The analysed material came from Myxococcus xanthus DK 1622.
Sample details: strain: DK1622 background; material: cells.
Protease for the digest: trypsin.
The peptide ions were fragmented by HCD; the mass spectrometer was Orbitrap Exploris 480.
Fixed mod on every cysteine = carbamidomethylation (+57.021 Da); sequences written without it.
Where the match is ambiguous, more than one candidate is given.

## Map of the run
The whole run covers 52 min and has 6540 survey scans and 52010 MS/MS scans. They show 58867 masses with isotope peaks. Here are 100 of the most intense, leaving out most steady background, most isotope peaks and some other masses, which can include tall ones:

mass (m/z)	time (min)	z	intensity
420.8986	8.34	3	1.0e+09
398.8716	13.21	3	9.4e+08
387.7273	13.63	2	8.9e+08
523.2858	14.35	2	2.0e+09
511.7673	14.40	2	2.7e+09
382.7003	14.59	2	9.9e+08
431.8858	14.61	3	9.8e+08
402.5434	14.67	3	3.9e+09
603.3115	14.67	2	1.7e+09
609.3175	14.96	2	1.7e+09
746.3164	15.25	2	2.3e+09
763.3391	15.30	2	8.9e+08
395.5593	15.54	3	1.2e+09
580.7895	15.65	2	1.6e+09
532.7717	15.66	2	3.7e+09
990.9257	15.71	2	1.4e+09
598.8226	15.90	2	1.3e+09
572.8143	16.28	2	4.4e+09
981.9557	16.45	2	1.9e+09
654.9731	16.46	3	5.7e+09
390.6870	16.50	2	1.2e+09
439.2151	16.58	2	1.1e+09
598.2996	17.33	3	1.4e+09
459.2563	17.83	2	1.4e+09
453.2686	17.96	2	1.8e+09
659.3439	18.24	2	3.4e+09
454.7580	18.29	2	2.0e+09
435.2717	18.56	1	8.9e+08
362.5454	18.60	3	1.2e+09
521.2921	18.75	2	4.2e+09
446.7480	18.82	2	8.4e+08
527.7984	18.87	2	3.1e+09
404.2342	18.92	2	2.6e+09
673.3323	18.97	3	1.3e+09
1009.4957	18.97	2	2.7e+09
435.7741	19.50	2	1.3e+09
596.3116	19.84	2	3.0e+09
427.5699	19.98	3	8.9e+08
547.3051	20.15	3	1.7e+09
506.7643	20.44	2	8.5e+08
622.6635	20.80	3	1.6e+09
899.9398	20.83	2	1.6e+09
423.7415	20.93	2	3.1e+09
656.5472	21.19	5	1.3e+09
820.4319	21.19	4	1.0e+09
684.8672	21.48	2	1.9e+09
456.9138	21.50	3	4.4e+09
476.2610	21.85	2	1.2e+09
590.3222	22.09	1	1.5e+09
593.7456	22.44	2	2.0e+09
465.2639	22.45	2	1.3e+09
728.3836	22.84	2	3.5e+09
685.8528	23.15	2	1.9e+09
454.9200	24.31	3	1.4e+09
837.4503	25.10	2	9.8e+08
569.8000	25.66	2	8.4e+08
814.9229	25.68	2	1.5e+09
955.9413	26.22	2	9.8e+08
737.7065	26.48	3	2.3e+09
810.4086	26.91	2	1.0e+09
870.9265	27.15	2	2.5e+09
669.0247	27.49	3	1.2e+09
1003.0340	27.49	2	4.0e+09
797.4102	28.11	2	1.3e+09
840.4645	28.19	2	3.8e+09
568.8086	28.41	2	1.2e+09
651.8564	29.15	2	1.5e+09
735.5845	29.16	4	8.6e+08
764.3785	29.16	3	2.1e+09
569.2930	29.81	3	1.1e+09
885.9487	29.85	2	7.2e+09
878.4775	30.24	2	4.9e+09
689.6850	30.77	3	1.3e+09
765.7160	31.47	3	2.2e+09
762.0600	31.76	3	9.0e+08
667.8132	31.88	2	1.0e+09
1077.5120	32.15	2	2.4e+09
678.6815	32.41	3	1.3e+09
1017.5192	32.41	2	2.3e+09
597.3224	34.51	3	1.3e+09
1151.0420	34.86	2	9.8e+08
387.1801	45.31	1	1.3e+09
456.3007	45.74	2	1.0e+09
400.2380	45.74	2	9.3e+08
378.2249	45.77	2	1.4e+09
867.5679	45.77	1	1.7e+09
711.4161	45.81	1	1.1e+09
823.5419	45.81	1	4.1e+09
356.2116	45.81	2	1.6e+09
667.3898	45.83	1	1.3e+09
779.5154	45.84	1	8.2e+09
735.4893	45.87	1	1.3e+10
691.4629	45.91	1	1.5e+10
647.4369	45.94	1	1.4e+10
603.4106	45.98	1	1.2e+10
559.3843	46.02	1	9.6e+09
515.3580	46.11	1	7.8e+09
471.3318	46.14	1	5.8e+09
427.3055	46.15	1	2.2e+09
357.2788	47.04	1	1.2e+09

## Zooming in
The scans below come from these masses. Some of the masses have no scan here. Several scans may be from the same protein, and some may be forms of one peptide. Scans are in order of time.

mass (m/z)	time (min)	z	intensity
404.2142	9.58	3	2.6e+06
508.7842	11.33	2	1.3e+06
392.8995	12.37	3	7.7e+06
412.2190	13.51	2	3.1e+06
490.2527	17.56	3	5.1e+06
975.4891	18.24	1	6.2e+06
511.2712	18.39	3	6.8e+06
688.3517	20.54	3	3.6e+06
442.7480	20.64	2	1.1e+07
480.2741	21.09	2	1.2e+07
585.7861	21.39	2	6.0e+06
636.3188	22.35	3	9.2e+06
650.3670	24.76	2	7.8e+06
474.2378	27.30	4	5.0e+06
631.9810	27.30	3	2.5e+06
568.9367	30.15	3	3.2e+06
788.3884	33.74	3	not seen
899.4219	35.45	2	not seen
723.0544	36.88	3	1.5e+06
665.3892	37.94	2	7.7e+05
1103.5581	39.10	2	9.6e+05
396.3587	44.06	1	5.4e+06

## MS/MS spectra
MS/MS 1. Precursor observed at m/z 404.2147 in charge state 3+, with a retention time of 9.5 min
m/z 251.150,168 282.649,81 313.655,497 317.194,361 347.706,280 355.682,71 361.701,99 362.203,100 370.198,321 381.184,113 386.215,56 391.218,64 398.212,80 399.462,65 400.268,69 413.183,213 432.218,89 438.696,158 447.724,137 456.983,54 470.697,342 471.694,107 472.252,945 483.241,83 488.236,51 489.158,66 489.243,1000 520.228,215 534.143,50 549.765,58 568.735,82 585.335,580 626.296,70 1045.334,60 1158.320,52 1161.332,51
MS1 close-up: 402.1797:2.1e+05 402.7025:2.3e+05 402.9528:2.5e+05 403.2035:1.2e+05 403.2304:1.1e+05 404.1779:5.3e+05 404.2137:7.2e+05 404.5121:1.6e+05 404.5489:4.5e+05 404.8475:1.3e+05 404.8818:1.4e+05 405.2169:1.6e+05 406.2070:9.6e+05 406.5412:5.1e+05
Fragment annotation: y5 at 489.243, b4 at 472.252, b5 at 585.335, y6++ at 313.655, y3 at 317.194, y7++ at 370.198, int(LH) at 251.150, b8++ at 447.724, b6++ at 361.701, y4 at 432.218, b9++ at 483.241, precursor-H2O+++ at 398.212, y6 at 626.296
ID: SRLDLHGDAAR [near certain]

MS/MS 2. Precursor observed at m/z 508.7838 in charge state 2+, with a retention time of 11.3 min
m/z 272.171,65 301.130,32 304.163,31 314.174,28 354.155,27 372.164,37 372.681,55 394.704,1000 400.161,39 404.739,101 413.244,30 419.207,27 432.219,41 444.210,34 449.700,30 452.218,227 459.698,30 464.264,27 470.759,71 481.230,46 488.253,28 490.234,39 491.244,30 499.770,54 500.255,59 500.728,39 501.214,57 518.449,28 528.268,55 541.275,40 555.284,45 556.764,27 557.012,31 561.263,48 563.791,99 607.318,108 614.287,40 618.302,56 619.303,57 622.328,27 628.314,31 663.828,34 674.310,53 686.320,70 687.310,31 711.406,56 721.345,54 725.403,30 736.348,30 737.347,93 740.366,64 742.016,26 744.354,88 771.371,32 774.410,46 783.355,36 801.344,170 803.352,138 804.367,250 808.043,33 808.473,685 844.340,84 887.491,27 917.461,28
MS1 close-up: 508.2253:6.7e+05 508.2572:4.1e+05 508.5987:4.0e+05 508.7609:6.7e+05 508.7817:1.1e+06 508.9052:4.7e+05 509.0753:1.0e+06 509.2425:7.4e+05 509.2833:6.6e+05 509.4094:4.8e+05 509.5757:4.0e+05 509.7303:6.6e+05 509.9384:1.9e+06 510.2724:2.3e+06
Fragment annotation: y8 at 808.473, y8++ at 404.739, y2 at 272.171, y7 at 711.406, y9-H2O++ at 464.264
ID: AHPGLATPPR [likely]

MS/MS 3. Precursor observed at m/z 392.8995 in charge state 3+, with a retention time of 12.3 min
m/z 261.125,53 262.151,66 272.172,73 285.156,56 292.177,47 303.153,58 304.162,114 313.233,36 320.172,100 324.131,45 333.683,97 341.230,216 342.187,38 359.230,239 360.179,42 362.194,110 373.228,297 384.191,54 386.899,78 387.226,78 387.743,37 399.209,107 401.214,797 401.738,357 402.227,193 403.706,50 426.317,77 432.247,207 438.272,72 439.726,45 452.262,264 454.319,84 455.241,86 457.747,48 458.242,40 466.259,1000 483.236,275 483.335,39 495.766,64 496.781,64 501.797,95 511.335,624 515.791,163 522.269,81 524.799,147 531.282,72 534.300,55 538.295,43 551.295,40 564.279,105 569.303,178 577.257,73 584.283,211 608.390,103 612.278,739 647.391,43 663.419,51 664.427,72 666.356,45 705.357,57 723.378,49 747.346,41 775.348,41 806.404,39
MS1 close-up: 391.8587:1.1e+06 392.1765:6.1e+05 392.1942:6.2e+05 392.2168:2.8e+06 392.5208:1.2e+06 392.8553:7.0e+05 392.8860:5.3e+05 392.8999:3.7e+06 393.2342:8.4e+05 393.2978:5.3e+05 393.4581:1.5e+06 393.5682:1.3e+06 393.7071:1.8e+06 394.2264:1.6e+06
Fragment annotation: b9++ at 466.259, b5 at 511.335, b8++ at 401.738, b7++ at 373.228, b3 at 341.230, y4 at 432.247, y5 at 569.303, b10++ at 515.791, y7++ at 362.194, b6 at 608.390, y6++ at 333.683, y10-H2O++ at 501.797, b4 at 454.319, precursor-NH3+++ at 387.226, precursor-H2O+++ at 386.899, a4 at 426.317, y5++ at 285.156, y7 at 723.378, b9-NH3++ at 457.747, y6 at 666.356, int(HGE) at 324.131, y5-H2O at 551.295, a3 at 313.233
ID: RLALGPHGEVK [near certain]
Probable second peptide in the scan: RYYEYPER [z=3] - y2 at 304.162, b2 at 320.172, y3 at 401.214, b3 at 483.236, y4 at 564.279, b4 at 612.278

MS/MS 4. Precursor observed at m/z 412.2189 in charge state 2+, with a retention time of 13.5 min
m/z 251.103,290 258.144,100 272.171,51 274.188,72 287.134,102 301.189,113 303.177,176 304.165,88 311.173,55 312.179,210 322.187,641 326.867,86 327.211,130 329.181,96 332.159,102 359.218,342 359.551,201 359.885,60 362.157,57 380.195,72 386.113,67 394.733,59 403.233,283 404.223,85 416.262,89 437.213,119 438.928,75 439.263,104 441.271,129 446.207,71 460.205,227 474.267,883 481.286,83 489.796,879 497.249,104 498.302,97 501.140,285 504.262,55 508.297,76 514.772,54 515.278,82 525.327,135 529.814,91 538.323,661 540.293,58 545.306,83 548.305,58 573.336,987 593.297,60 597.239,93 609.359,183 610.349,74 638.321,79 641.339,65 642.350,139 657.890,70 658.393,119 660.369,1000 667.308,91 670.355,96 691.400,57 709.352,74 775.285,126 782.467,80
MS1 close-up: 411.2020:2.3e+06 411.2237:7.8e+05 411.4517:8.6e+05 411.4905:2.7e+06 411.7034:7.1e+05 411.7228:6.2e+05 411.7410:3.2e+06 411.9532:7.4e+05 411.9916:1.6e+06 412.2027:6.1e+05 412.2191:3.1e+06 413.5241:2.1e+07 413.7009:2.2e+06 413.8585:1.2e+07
Fragment annotation: y6 at 660.369, y5 at 573.336, y4 at 474.267, b2 at 251.103, y3 at 403.233, y2-NH3 at 287.134, b3-H2O at 332.159, int(SVA) at 258.144, y2 at 304.165
ID: YSVAVER [near certain]

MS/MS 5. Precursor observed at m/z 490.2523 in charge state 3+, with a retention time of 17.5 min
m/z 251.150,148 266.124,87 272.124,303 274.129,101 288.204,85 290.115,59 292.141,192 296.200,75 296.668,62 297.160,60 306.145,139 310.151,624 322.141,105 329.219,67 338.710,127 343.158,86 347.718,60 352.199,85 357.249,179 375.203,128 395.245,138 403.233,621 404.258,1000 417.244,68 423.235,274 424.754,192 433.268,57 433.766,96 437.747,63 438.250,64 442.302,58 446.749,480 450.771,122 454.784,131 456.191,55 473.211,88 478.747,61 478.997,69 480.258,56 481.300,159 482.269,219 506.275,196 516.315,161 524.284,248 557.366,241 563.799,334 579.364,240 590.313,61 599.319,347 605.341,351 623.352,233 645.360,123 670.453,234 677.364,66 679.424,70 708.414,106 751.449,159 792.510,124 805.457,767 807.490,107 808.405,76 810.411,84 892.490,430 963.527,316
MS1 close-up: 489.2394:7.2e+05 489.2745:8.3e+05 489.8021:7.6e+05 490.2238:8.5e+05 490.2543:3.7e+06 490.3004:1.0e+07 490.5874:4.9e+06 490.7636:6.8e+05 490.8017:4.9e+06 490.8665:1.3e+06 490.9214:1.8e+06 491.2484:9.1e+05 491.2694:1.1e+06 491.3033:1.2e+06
Fragment annotation: y6 at 805.457, y6++ at 403.233, y7++ at 446.749, y7 at 892.490, y10++ at 599.319, y9++ at 563.799, y8 at 963.527, b3 at 272.124, y4 at 579.364, y8++ at 482.269, int(AYA) at 306.145, int(YAS) at 322.141, b4 at 343.158, y7-H2O++ 13C at 438.250, y7-H2O++ at 437.747, y10-H2O++ at 590.313
ID: GDVAYASPEYLRK [near certain]

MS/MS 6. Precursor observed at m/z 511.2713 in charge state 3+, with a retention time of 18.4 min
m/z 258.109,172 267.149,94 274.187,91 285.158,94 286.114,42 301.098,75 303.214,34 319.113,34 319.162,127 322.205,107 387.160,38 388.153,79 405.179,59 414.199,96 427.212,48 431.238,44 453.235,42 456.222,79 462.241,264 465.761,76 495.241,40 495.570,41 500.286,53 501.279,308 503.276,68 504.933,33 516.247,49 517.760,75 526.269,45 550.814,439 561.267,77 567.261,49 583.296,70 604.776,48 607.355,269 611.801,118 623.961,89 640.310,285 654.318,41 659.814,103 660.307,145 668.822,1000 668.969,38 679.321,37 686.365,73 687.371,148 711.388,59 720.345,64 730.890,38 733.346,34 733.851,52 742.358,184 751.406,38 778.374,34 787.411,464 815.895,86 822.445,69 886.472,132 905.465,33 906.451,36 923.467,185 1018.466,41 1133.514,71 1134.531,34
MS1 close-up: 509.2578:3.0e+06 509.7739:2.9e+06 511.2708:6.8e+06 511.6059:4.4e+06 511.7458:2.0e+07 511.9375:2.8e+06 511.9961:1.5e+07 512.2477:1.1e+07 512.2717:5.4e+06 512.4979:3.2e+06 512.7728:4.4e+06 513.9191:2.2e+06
Fragment annotation: y11++ at 550.814, y10++ at 501.279, y12++ at 607.355, y13++ at 687.371, y6++ at 322.205, y9++ at 465.761, b3-H2O at 301.098, y14++ at 730.890
ID: ASCLVAATDAGALRR [near certain]
Probable second peptide in the scan: GVQEFFGGGNQPDRVHDGK [z=4] - b3 at 285.158, y3 at 319.162, b4 at 414.199, y4 at 456.222, b5 at 561.267, y6 at 711.388, y8 at 923.467

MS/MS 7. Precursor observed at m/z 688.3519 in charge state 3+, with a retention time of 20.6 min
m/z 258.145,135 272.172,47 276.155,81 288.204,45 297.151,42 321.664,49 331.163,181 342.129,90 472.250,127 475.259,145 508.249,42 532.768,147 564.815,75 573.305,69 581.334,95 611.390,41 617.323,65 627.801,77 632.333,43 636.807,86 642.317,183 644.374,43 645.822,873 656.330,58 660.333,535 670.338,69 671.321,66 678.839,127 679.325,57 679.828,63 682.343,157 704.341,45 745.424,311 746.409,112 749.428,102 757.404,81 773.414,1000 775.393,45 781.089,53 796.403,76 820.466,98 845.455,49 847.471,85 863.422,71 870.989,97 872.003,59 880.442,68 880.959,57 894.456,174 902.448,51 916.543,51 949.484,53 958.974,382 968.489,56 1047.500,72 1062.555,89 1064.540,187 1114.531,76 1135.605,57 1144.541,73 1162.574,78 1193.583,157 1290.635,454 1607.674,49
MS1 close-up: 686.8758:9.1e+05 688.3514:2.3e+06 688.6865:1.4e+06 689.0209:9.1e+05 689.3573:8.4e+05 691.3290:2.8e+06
Fragment annotation: b7 at 773.414, y11++ at 645.822, b6 at 660.333, y11 at 1290.635, b17++ at 958.974, a7 at 745.424, y9 at 1064.540, b6-H2O at 642.317, b16++ at 894.456, y10 at 1193.583, precursor-H2O+++ at 682.343, y9++ at 532.768, y8++ at 475.259, y2-H2O at 258.145, b4 at 472.250, y6 at 749.428, y7 at 820.466, int(PED) at 342.129, y2 at 276.155, y14++ at 796.403, b10 at 1114.531, y9-NH3 at 1047.500, b5 at 573.305, b6-H2O++ at 321.664, a6 at 632.333
ID: RVTDTSIPEDEAFRAVEK [near certain]

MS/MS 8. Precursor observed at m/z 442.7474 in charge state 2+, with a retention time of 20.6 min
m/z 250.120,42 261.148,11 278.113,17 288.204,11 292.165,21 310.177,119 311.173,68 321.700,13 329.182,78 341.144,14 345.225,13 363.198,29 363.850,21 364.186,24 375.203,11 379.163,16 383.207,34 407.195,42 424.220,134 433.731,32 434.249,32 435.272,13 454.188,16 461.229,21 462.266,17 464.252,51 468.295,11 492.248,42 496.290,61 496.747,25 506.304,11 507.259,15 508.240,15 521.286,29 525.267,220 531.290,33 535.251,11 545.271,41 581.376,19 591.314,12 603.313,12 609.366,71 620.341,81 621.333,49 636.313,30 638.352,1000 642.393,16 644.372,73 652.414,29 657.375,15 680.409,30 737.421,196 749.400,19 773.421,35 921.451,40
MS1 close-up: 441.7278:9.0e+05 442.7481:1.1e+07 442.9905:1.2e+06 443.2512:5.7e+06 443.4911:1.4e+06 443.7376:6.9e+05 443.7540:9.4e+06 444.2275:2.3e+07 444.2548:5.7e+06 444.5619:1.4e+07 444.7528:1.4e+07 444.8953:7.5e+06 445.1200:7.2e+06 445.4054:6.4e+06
Fragment annotation: y5 at 638.352, y4 at 525.267, y6 at 737.421, y3 at 424.220, y2 at 310.177, y5-H2O at 620.341, int(LTN) at 329.182, int(LTN-H2O) at 311.173, int(NY-CO) at 250.120, y3-NH3 at 407.195, int(LTNY) at 492.248, y2-H2O at 292.165, int(NY) at 278.113, int(TNY) at 379.163, y4-H2O at 507.259, y4-NH3 at 508.240
ID: FVLTNYK [near certain]

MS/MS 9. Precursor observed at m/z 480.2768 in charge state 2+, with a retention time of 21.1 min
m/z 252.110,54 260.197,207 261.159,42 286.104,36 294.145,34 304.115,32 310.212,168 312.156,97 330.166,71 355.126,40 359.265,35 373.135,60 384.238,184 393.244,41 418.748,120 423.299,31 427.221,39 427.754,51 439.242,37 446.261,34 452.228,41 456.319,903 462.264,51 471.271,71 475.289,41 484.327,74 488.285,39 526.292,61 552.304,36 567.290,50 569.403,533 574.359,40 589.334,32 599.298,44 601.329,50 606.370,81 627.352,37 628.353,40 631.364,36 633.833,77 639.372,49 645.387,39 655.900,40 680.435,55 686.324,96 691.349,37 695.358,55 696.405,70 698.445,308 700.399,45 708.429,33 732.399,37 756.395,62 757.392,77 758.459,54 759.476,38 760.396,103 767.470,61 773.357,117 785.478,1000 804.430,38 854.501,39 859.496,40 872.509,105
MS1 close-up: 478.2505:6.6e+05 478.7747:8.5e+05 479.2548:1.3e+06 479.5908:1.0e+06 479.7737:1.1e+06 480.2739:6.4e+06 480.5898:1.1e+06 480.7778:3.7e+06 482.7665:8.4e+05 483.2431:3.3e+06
Fragment annotation: y7 at 785.478, y4 at 456.319, y5 at 569.403, y6 at 698.445, y2 at 260.197, y7-H2O++ at 384.238, int(LPV) at 310.212, y8 at 872.509, int(SEL-H2O) at 312.156, precursor-H2O++ at 471.271, int(SEL) at 330.166, y7-H2O at 767.470, b4-H2O at 373.135, y6-H2O at 680.435, y8-H2O++ at 427.754, y7++ at 393.244, y8-H2O at 854.501, int(SELP) at 427.221, int(SSE-H2O) at 286.104, y3 at 359.265, int(SSE) at 304.115, int(LPVL) at 423.299
ID: SSSELPVLK [very likely]

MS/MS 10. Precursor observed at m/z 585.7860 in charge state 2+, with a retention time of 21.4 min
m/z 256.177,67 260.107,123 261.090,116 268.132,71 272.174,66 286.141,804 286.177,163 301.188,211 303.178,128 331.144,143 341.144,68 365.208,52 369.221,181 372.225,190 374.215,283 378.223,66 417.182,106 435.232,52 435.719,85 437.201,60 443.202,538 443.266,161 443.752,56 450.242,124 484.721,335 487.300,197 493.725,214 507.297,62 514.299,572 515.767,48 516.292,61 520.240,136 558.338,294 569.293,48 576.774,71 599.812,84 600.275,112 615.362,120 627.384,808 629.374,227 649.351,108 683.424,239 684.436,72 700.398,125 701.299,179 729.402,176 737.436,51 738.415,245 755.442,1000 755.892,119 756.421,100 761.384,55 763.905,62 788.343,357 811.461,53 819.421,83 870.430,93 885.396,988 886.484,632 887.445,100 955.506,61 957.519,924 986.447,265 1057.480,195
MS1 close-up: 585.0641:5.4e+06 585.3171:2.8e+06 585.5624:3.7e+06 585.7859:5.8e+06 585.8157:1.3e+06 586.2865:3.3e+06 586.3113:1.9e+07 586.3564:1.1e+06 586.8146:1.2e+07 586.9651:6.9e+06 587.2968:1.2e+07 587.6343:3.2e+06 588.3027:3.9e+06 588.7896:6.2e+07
Fragment annotation: y7 at 885.396, int(TPS) at 286.141, y7++ at 443.202, y6 at 788.343, y8-H2O++ at 484.721, y8 at 986.447, y8++ at 493.725, y9 at 1057.480, b3 at 286.177, y9-H2O++ at 520.240, y3 at 437.201
ID: IATPSTYMMR [near certain]
Probable second peptide in the scan: VRPYVNPEKDVPDQAAALAGAR [z=4] - b2 at 256.177, y3 at 303.178, y4 at 374.215, y5 at 487.300, b4 at 516.292, y6 at 558.338, b5 at 615.362, y7 at 629.374, b6 at 729.402, b8 at 955.506

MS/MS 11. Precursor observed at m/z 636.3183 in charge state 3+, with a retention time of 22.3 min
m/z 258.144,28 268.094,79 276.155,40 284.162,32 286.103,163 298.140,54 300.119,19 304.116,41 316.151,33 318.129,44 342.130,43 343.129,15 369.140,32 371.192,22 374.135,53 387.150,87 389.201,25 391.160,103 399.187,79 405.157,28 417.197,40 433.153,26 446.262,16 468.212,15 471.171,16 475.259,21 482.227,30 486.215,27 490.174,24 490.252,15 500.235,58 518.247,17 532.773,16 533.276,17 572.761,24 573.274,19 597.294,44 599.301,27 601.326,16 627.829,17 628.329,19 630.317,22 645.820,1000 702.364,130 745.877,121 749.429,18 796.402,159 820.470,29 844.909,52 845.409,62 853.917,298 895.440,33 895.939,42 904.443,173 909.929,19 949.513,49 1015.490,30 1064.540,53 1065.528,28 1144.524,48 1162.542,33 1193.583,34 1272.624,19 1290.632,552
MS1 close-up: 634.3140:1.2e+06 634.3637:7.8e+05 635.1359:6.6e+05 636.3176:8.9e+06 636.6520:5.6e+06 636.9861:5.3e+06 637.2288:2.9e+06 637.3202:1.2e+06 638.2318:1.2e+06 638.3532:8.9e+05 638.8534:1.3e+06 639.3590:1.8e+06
Relative to scan 7, this peptide measures about 156.10 Da lighter. Recurring here: that scan's y7, y8++, y9, y9++, y10, y11, y11++ and y14++. Moved by the same mass: scan 7's b4 to 316.151 (b3 here), b5 to 417.197 (b4 here).
Fragment annotation: y11++ at 645.820, y11 at 1290.632, y15++ at 853.917, y16++ at 904.443, int(DTS-H2O) at 286.103, y14++ at 796.402, y12++ at 702.364, y13++ at 745.877, b4-H2O at 399.187, y15-NH3++ at 845.409, b3-H2O at 298.140, y9 at 1064.540, y15-H2O++ at 844.909, y8 at 949.513, int(TDT) at 318.129, y10++ at 597.294, int(PED) at 342.130, y16-H2O++ 13C at 895.939, int(DTS) at 304.116, b4 at 417.197, y2 at 276.155, y10 at 1193.583, b3 at 316.151, y16-H2O++ at 895.440, y7 at 820.470, y2-H2O at 258.144, b6-H2O at 599.301, a4 at 389.201, precursor-H2O+++ at 630.317, y8++ at 475.259, int(TDT-H2O) at 300.119, y11-H2O at 1272.624, y6 at 749.429, y9++ 13C at 533.276, int(PEDE) at 471.171, y9++ at 532.773, y4 at 446.262
ID: VTDTSIPEDEAFRAVEK [near certain]

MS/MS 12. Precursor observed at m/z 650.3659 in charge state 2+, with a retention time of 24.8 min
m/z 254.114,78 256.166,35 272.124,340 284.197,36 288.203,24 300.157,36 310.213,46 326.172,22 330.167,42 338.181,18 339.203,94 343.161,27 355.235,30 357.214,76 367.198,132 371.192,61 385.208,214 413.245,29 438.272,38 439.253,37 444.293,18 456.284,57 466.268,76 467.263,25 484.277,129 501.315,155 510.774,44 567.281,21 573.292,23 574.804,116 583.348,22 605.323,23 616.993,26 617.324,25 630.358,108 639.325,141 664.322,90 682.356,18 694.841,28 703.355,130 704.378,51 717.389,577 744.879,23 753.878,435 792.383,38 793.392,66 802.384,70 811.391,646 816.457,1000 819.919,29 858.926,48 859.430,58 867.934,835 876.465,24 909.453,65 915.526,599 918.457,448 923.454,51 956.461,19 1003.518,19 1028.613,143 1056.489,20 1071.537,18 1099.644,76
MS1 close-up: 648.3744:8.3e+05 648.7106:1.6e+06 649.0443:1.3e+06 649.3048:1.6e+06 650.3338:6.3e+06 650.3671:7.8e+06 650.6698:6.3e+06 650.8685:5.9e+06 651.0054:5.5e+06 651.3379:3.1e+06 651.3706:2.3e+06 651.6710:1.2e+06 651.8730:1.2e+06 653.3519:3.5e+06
Fragment annotation: y8 at 816.457, y9 at 915.526, y7 at 717.389, b3 at 272.124, b4 at 385.208, y5 at 501.315, y10 at 1028.613, b4-H2O at 367.198, b5 at 484.277, y6 at 630.358, b3-H2O at 254.114, a4 at 357.214, b5-H2O at 466.268, y11 at 1099.644, a5 at 456.284, int(ALV) at 284.197, int(AAL) at 256.166, int(AALV) at 355.235, int(EGGV) at 343.161, y2 at 288.203, b6 at 583.348, y4 at 444.293
ID: EAALVVSEGGVLR [near certain]

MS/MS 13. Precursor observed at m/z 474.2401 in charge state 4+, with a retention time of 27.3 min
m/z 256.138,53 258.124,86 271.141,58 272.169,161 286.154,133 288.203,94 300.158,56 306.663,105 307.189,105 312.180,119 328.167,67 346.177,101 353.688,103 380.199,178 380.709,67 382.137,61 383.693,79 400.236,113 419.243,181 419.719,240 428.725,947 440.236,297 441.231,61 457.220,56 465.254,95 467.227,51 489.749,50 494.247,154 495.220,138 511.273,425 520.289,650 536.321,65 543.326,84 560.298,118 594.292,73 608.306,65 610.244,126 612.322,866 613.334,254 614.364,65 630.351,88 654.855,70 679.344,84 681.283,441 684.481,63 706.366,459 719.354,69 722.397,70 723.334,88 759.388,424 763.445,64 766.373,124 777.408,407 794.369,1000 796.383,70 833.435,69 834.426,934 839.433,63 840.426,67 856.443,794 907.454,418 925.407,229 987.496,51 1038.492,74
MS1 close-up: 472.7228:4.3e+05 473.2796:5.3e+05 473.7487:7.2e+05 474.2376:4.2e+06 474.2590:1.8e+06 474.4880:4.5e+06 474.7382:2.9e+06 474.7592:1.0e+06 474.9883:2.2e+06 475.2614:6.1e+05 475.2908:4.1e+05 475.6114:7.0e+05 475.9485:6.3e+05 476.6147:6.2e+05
Fragment annotation: b7 at 794.369, y7++ at 428.725, y5 at 612.322, y7 at 856.443, y4 at 511.273, y6 at 759.388, b8 at 907.454, y3 at 440.236, y7-H2O++ at 419.719, y6++ at 380.199, y8++ at 494.247, b4 at 495.220, y7+++ at 286.154, a7 at 766.373, y2 at 312.180, y5++ at 306.663, int(PFT) at 346.177, b6 at 723.334, b9 at 1038.492, y15+++ at 594.292, int(PFT-H2O) at 328.167, b5 at 608.306, int(DEH) at 382.137, int(LDA) at 300.158, y4++ at 256.138, a4 at 467.227, y8 at 987.496
ID: IDEHLDALMPFTAQHR [very likely]
Probable second peptide in the scan: IGAWTFPR [z=2] - y3 at 419.243, y4 at 520.289, y5 at 706.366, y6 at 777.408, y7 at 834.426

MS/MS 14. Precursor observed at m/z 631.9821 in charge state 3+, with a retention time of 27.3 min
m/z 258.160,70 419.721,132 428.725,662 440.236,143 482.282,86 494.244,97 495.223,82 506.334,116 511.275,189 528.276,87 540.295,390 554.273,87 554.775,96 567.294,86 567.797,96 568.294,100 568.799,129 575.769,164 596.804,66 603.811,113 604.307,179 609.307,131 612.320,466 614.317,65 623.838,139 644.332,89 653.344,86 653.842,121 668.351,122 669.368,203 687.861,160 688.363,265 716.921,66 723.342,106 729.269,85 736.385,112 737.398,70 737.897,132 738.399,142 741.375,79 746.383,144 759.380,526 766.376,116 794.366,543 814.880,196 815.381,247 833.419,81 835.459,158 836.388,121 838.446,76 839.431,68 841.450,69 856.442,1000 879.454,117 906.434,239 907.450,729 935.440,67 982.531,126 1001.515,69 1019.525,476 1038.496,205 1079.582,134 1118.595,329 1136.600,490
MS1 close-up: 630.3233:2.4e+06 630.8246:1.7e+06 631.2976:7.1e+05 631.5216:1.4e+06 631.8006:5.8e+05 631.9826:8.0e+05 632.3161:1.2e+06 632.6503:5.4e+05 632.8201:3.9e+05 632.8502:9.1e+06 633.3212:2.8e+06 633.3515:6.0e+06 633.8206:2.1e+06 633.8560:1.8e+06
Same neutral mass as scan 13, at another charge and at about the same time. Recurring here: scan 13's b9, y3, y4, y5, y6, y7, y7++ and y8++.
Fragment annotation: y7 at 856.442, b8 at 907.450, y7++ at 428.725, b7 at 794.366, y6 at 759.380, y5 at 612.320, b9 at 1038.496, y4 at 511.275, y3 at 440.236, y7-H2O++ at 419.721, a8 at 879.454, a7 at 766.376, b6 at 723.342, y8++ at 494.244, b4 at 495.223, y14++ at 833.419, y6-H2O at 741.375, y7-H2O at 838.446
ID: IDEHLDALMPFTAQHR [near certain]
Probable second peptide in the scan: KGPFVDDFLVK [z=2] - y4 at 506.334, y6 at 736.385, y7 at 835.459, b8 at 906.434, y8 at 982.531, b9 at 1019.525, y9 at 1079.582, b10 at 1118.595, y10 at 1136.600

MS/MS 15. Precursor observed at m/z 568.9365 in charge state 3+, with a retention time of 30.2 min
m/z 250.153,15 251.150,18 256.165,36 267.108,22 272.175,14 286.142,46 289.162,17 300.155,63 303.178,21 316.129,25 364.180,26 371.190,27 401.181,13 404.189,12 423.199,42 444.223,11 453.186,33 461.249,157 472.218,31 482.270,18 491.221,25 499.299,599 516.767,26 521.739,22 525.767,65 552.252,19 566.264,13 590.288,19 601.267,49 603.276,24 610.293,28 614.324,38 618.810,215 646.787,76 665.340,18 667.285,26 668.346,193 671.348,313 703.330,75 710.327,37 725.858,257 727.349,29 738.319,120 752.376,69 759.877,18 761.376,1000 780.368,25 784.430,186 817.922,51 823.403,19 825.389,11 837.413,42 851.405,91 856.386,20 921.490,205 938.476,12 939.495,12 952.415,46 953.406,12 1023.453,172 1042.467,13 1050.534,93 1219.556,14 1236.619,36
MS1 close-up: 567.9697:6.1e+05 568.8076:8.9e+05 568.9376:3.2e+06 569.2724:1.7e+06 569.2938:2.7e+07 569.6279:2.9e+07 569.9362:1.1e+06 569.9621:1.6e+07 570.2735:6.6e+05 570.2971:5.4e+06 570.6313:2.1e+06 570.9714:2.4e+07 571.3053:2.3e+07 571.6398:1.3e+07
Fragment annotation: y11++ at 646.787, y12++ at 703.330, b3 at 300.155, y7-NH3 at 710.327, y7 at 727.349, y7++ at 364.180, y5 at 491.221, y10++ at 603.276, y9++ at 521.739, y8 at 856.386, y6 at 590.288, y13++ at 759.877, y3 at 289.162, y9 at 1042.467, y4 at 404.189
ID: DALLSYWEHVSN[Deamidated]GGR [very likely]

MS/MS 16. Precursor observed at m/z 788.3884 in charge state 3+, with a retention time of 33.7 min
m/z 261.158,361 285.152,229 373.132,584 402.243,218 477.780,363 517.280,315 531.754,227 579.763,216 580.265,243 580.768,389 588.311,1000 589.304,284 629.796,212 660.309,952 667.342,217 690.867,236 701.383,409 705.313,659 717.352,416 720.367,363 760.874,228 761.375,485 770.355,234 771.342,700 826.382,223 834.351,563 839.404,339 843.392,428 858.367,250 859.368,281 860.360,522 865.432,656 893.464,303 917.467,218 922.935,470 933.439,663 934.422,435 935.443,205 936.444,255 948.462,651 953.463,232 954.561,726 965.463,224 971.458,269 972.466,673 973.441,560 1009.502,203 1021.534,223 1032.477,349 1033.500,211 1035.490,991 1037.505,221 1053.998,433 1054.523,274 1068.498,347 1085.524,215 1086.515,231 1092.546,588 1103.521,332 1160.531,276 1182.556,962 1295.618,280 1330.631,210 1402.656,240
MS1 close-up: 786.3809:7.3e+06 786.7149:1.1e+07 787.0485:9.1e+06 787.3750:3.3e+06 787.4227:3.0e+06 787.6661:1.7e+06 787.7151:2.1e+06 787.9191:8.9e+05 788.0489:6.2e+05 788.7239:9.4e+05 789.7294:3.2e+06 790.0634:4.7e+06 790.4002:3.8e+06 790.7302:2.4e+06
Fragment annotation: y5 at 588.311, y9 at 1035.490, y10 at 1182.556, y8 at 948.462, b8 at 843.392, y6 at 701.383, b10 at 1068.498, y4 at 517.280, y11 at 1295.618, b3 at 285.152, y13++ at 760.874, y17-H2O++ at 965.463, b8-NH3 at 826.382, y3 at 402.243
ID: NIGMVAQEPQLFSCSIADNIR [near certain]

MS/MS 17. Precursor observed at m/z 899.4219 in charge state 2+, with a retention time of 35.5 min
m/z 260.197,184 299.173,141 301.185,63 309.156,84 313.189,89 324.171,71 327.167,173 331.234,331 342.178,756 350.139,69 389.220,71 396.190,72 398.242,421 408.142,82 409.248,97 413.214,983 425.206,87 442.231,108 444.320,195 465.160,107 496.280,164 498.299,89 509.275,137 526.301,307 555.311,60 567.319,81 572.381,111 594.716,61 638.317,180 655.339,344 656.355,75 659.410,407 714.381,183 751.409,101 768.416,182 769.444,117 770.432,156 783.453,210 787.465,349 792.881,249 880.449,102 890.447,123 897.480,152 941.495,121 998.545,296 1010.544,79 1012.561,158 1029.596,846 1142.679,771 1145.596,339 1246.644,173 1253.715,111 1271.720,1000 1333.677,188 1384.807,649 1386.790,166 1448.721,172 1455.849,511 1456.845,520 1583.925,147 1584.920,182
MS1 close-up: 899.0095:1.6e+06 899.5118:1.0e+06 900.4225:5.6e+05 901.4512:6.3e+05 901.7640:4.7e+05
Fragment annotation: y10 at 1145.596, y9 at 998.545, y12 at 1333.677, y6 at 714.381, y11 at 1246.644, y13 at 1448.721, y4 at 496.280, y8 at 941.495, b4 at 465.160, y3 at 409.248, y5 at 567.319, b3 at 350.139
ID: GYEDSTFGNIFASYVK [very likely]

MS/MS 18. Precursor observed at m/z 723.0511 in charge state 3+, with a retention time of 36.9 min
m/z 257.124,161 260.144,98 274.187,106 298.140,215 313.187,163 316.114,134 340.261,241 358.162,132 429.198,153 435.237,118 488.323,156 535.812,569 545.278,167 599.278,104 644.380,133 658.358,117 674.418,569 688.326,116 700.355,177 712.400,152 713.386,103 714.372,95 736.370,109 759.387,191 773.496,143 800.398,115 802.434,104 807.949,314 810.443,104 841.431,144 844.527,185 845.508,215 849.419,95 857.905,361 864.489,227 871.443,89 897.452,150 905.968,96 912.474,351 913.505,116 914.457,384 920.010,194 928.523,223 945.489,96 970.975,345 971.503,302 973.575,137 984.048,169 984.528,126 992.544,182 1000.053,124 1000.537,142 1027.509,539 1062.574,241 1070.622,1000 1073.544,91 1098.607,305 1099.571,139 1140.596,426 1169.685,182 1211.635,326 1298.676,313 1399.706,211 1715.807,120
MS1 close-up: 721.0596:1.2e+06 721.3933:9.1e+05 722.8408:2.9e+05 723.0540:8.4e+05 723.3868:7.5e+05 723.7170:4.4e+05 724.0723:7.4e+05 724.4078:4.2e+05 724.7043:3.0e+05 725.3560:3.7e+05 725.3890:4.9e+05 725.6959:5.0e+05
Fragment annotation: y9 at 1027.509, y10 at 1140.596, y17++ at 914.457, y16++ at 857.905, y8 at 912.474, y18++ at 970.975, y11 at 1211.635, y12 at 1298.676, b3 at 340.261, y13 at 1399.706, y13++ at 700.355, y5++ at 313.187, int(LDEA) at 429.198, y6 at 712.400, y7 at 841.431, int(DEA) at 316.114, int(LDE) at 358.162, y15++ at 800.398
ID: LLILDEATSALDAESEHLVK [near certain]
Probable second peptide in the scan: AIQQLGEMKVPEAVSVLLSR [z=3] - y4 at 488.323, y6 at 674.418, y8 at 844.527, y9 at 973.575, y10 at 1070.622, b10 at 1098.607, y11 at 1169.685

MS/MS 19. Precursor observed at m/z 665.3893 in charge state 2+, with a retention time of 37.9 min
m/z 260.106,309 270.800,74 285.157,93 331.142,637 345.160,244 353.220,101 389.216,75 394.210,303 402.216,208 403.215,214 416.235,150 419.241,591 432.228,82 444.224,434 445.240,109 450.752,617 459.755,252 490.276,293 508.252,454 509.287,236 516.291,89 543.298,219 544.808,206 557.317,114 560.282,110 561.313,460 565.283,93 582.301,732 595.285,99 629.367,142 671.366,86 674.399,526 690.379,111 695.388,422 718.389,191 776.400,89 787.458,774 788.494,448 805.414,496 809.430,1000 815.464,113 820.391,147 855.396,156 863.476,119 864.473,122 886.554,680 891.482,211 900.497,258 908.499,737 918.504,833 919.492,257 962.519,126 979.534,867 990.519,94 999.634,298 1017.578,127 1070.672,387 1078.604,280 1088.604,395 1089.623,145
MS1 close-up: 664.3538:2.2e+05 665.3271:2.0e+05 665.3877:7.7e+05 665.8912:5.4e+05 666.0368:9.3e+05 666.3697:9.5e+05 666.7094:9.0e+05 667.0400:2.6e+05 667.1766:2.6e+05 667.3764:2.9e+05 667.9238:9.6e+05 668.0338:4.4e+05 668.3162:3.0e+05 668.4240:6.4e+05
Fragment annotation: y8 at 886.554, b3 at 331.142, y6 at 674.399, y5 at 561.313, b4 at 444.224, y10 at 1070.672, b2 at 260.106, y9 at 999.634, y4 at 490.276, int(CAL) at 345.160, b5 at 543.298, a4 at 416.235, int(LAPA) at 353.220
ID: VCALVLLAPAFR [near certain]
Probable second peptide in the scan: AHGIEPISLVAVNLYPFR [z=3] - y3 at 419.241, b5 at 508.252, y4 at 582.301, y5 at 695.388, b7 at 718.389, b8 at 805.414, y6 at 809.430, y7 at 908.499, b9 at 918.504, y8 at 979.534, b10 at 1017.578, y9 at 1078.604, b11 at 1088.604

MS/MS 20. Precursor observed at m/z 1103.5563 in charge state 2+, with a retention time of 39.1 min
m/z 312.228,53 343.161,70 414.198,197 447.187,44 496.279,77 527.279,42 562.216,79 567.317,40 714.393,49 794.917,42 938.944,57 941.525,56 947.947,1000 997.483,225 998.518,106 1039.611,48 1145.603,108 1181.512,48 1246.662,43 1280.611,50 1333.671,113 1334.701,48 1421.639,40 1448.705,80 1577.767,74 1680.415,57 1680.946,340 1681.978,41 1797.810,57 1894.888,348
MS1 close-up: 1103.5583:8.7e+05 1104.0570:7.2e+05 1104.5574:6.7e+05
Against scan 17, the neutral mass is about 408.27 Da heavier. The peaks in common include that scan's y4, y5, y6, y10, y11, y12 and y13.
Fragment annotation: y17++ at 947.947, y17 at 1894.888, y18++ at 997.483, y12 at 1333.671, y10 at 1145.603, y9 at 998.518, y13 at 1448.705, int(PGYED) at 562.216, y4 at 496.279, y14 at 1577.767, y17-H2O++ at 938.944, y16 at 1797.810, y8 at 941.525, b3 at 312.228, y6 at 714.393, int(PGYE) at 447.187, y11 at 1246.662, y5 at 567.317
ID: IVVPGYEDSTFGNIFASYVK [near certain]

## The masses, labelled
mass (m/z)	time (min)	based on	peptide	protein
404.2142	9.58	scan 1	SRLDLHGDAAR	Desaturase (Q1D8W0)
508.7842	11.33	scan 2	AHPGLATPPR (uncertain)	Desaturase (Q1D8W0), if the peptide is right
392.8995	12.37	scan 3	RLALGPHGEVK	Serine/threonine protein kinase (Q1DB36)
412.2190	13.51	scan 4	YSVAVER	Efflux ABC transporter, permease/ATP-binding protein (Q1DDB6)
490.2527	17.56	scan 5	GDVAYASPEYLRK	Serine/threonine protein kinase (Q1DB36)
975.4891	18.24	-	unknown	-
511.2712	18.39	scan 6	ASCLVAATDAGALRR	Desaturase (Q1D8W0)
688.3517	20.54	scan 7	RVTDTSIPEDEAFRAVEK	Deoxyhypusine synthase family protein (Q1DBP3)
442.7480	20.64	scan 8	FVLTNYK	Deoxyhypusine synthase family protein (Q1DBP3)
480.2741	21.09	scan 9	SSSELPVLK	Deoxyhypusine synthase family protein (Q1DBP3)
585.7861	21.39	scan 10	IATPSTYMMR	Serine/threonine protein kinase (Q1DB36)
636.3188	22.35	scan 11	VTDTSIPEDEAFRAVEK	Deoxyhypusine synthase family protein (Q1DBP3)
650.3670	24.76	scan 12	EAALVVSEGGVLR	Serine/threonine protein kinase (Q1DB36)
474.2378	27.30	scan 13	IDEHLDALMPFTAQHR	Desaturase (Q1D8W0)
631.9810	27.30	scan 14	IDEHLDALMPFTAQHR	Desaturase (Q1D8W0)
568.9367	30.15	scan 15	DALLSYWEHVSN[Deamidated]GGR	Deoxyhypusine synthase family protein (Q1DBP3)
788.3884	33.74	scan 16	NIGMVAQEPQLFSCSIADNIR	Efflux ABC transporter, permease/ATP-binding protein (Q1DDB6)
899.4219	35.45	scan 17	GYEDSTFGNIFASYVK	Deoxyhypusine synthase family protein (Q1DBP3)
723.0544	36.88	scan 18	LLILDEATSALDAESEHLVK	Efflux ABC transporter, permease/ATP-binding protein (Q1DDB6)
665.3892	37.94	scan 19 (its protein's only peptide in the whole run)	VCALVLLAPAFR	Esterase (Q1CWU7) (rests on one peptide)
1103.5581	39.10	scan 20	IVVPGYEDSTFGNIFASYVK	Deoxyhypusine synthase family protein (Q1DBP3)
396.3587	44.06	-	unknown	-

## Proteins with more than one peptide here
- Scans 1, 6, 13 and 14: 3 peptides of Desaturase (MXAN_2696, Q1D8W0). These scans cover residues 127-137, 304-318 and 426-441 of its 526 residues. Scan 2 may belong here too.
- Scans 3, 5, 10 and 12: 4 peptides of Serine/threonine protein kinase (MXAN_1892, Q1DB36). These scans cover residues 74-83, 183-193, 217-229 and 352-364 of its 390 residues.
- Scans 4, 16 and 18: 3 peptides of Efflux ABC transporter, permease/ATP-binding protein (MXAN_1097, Q1DDB6). These scans cover residues 235-241, 424-444 and 506-525 of its 588 residues.
- Scans 7, 8, 9, 11, 15, 17 and 20: 7 peptides of Deoxyhypusine synthase family protein (MXAN_1678, Q1DBP3). These scans cover residues 2-17, 26-40, 114-131 and 184-203 of its 340 residues.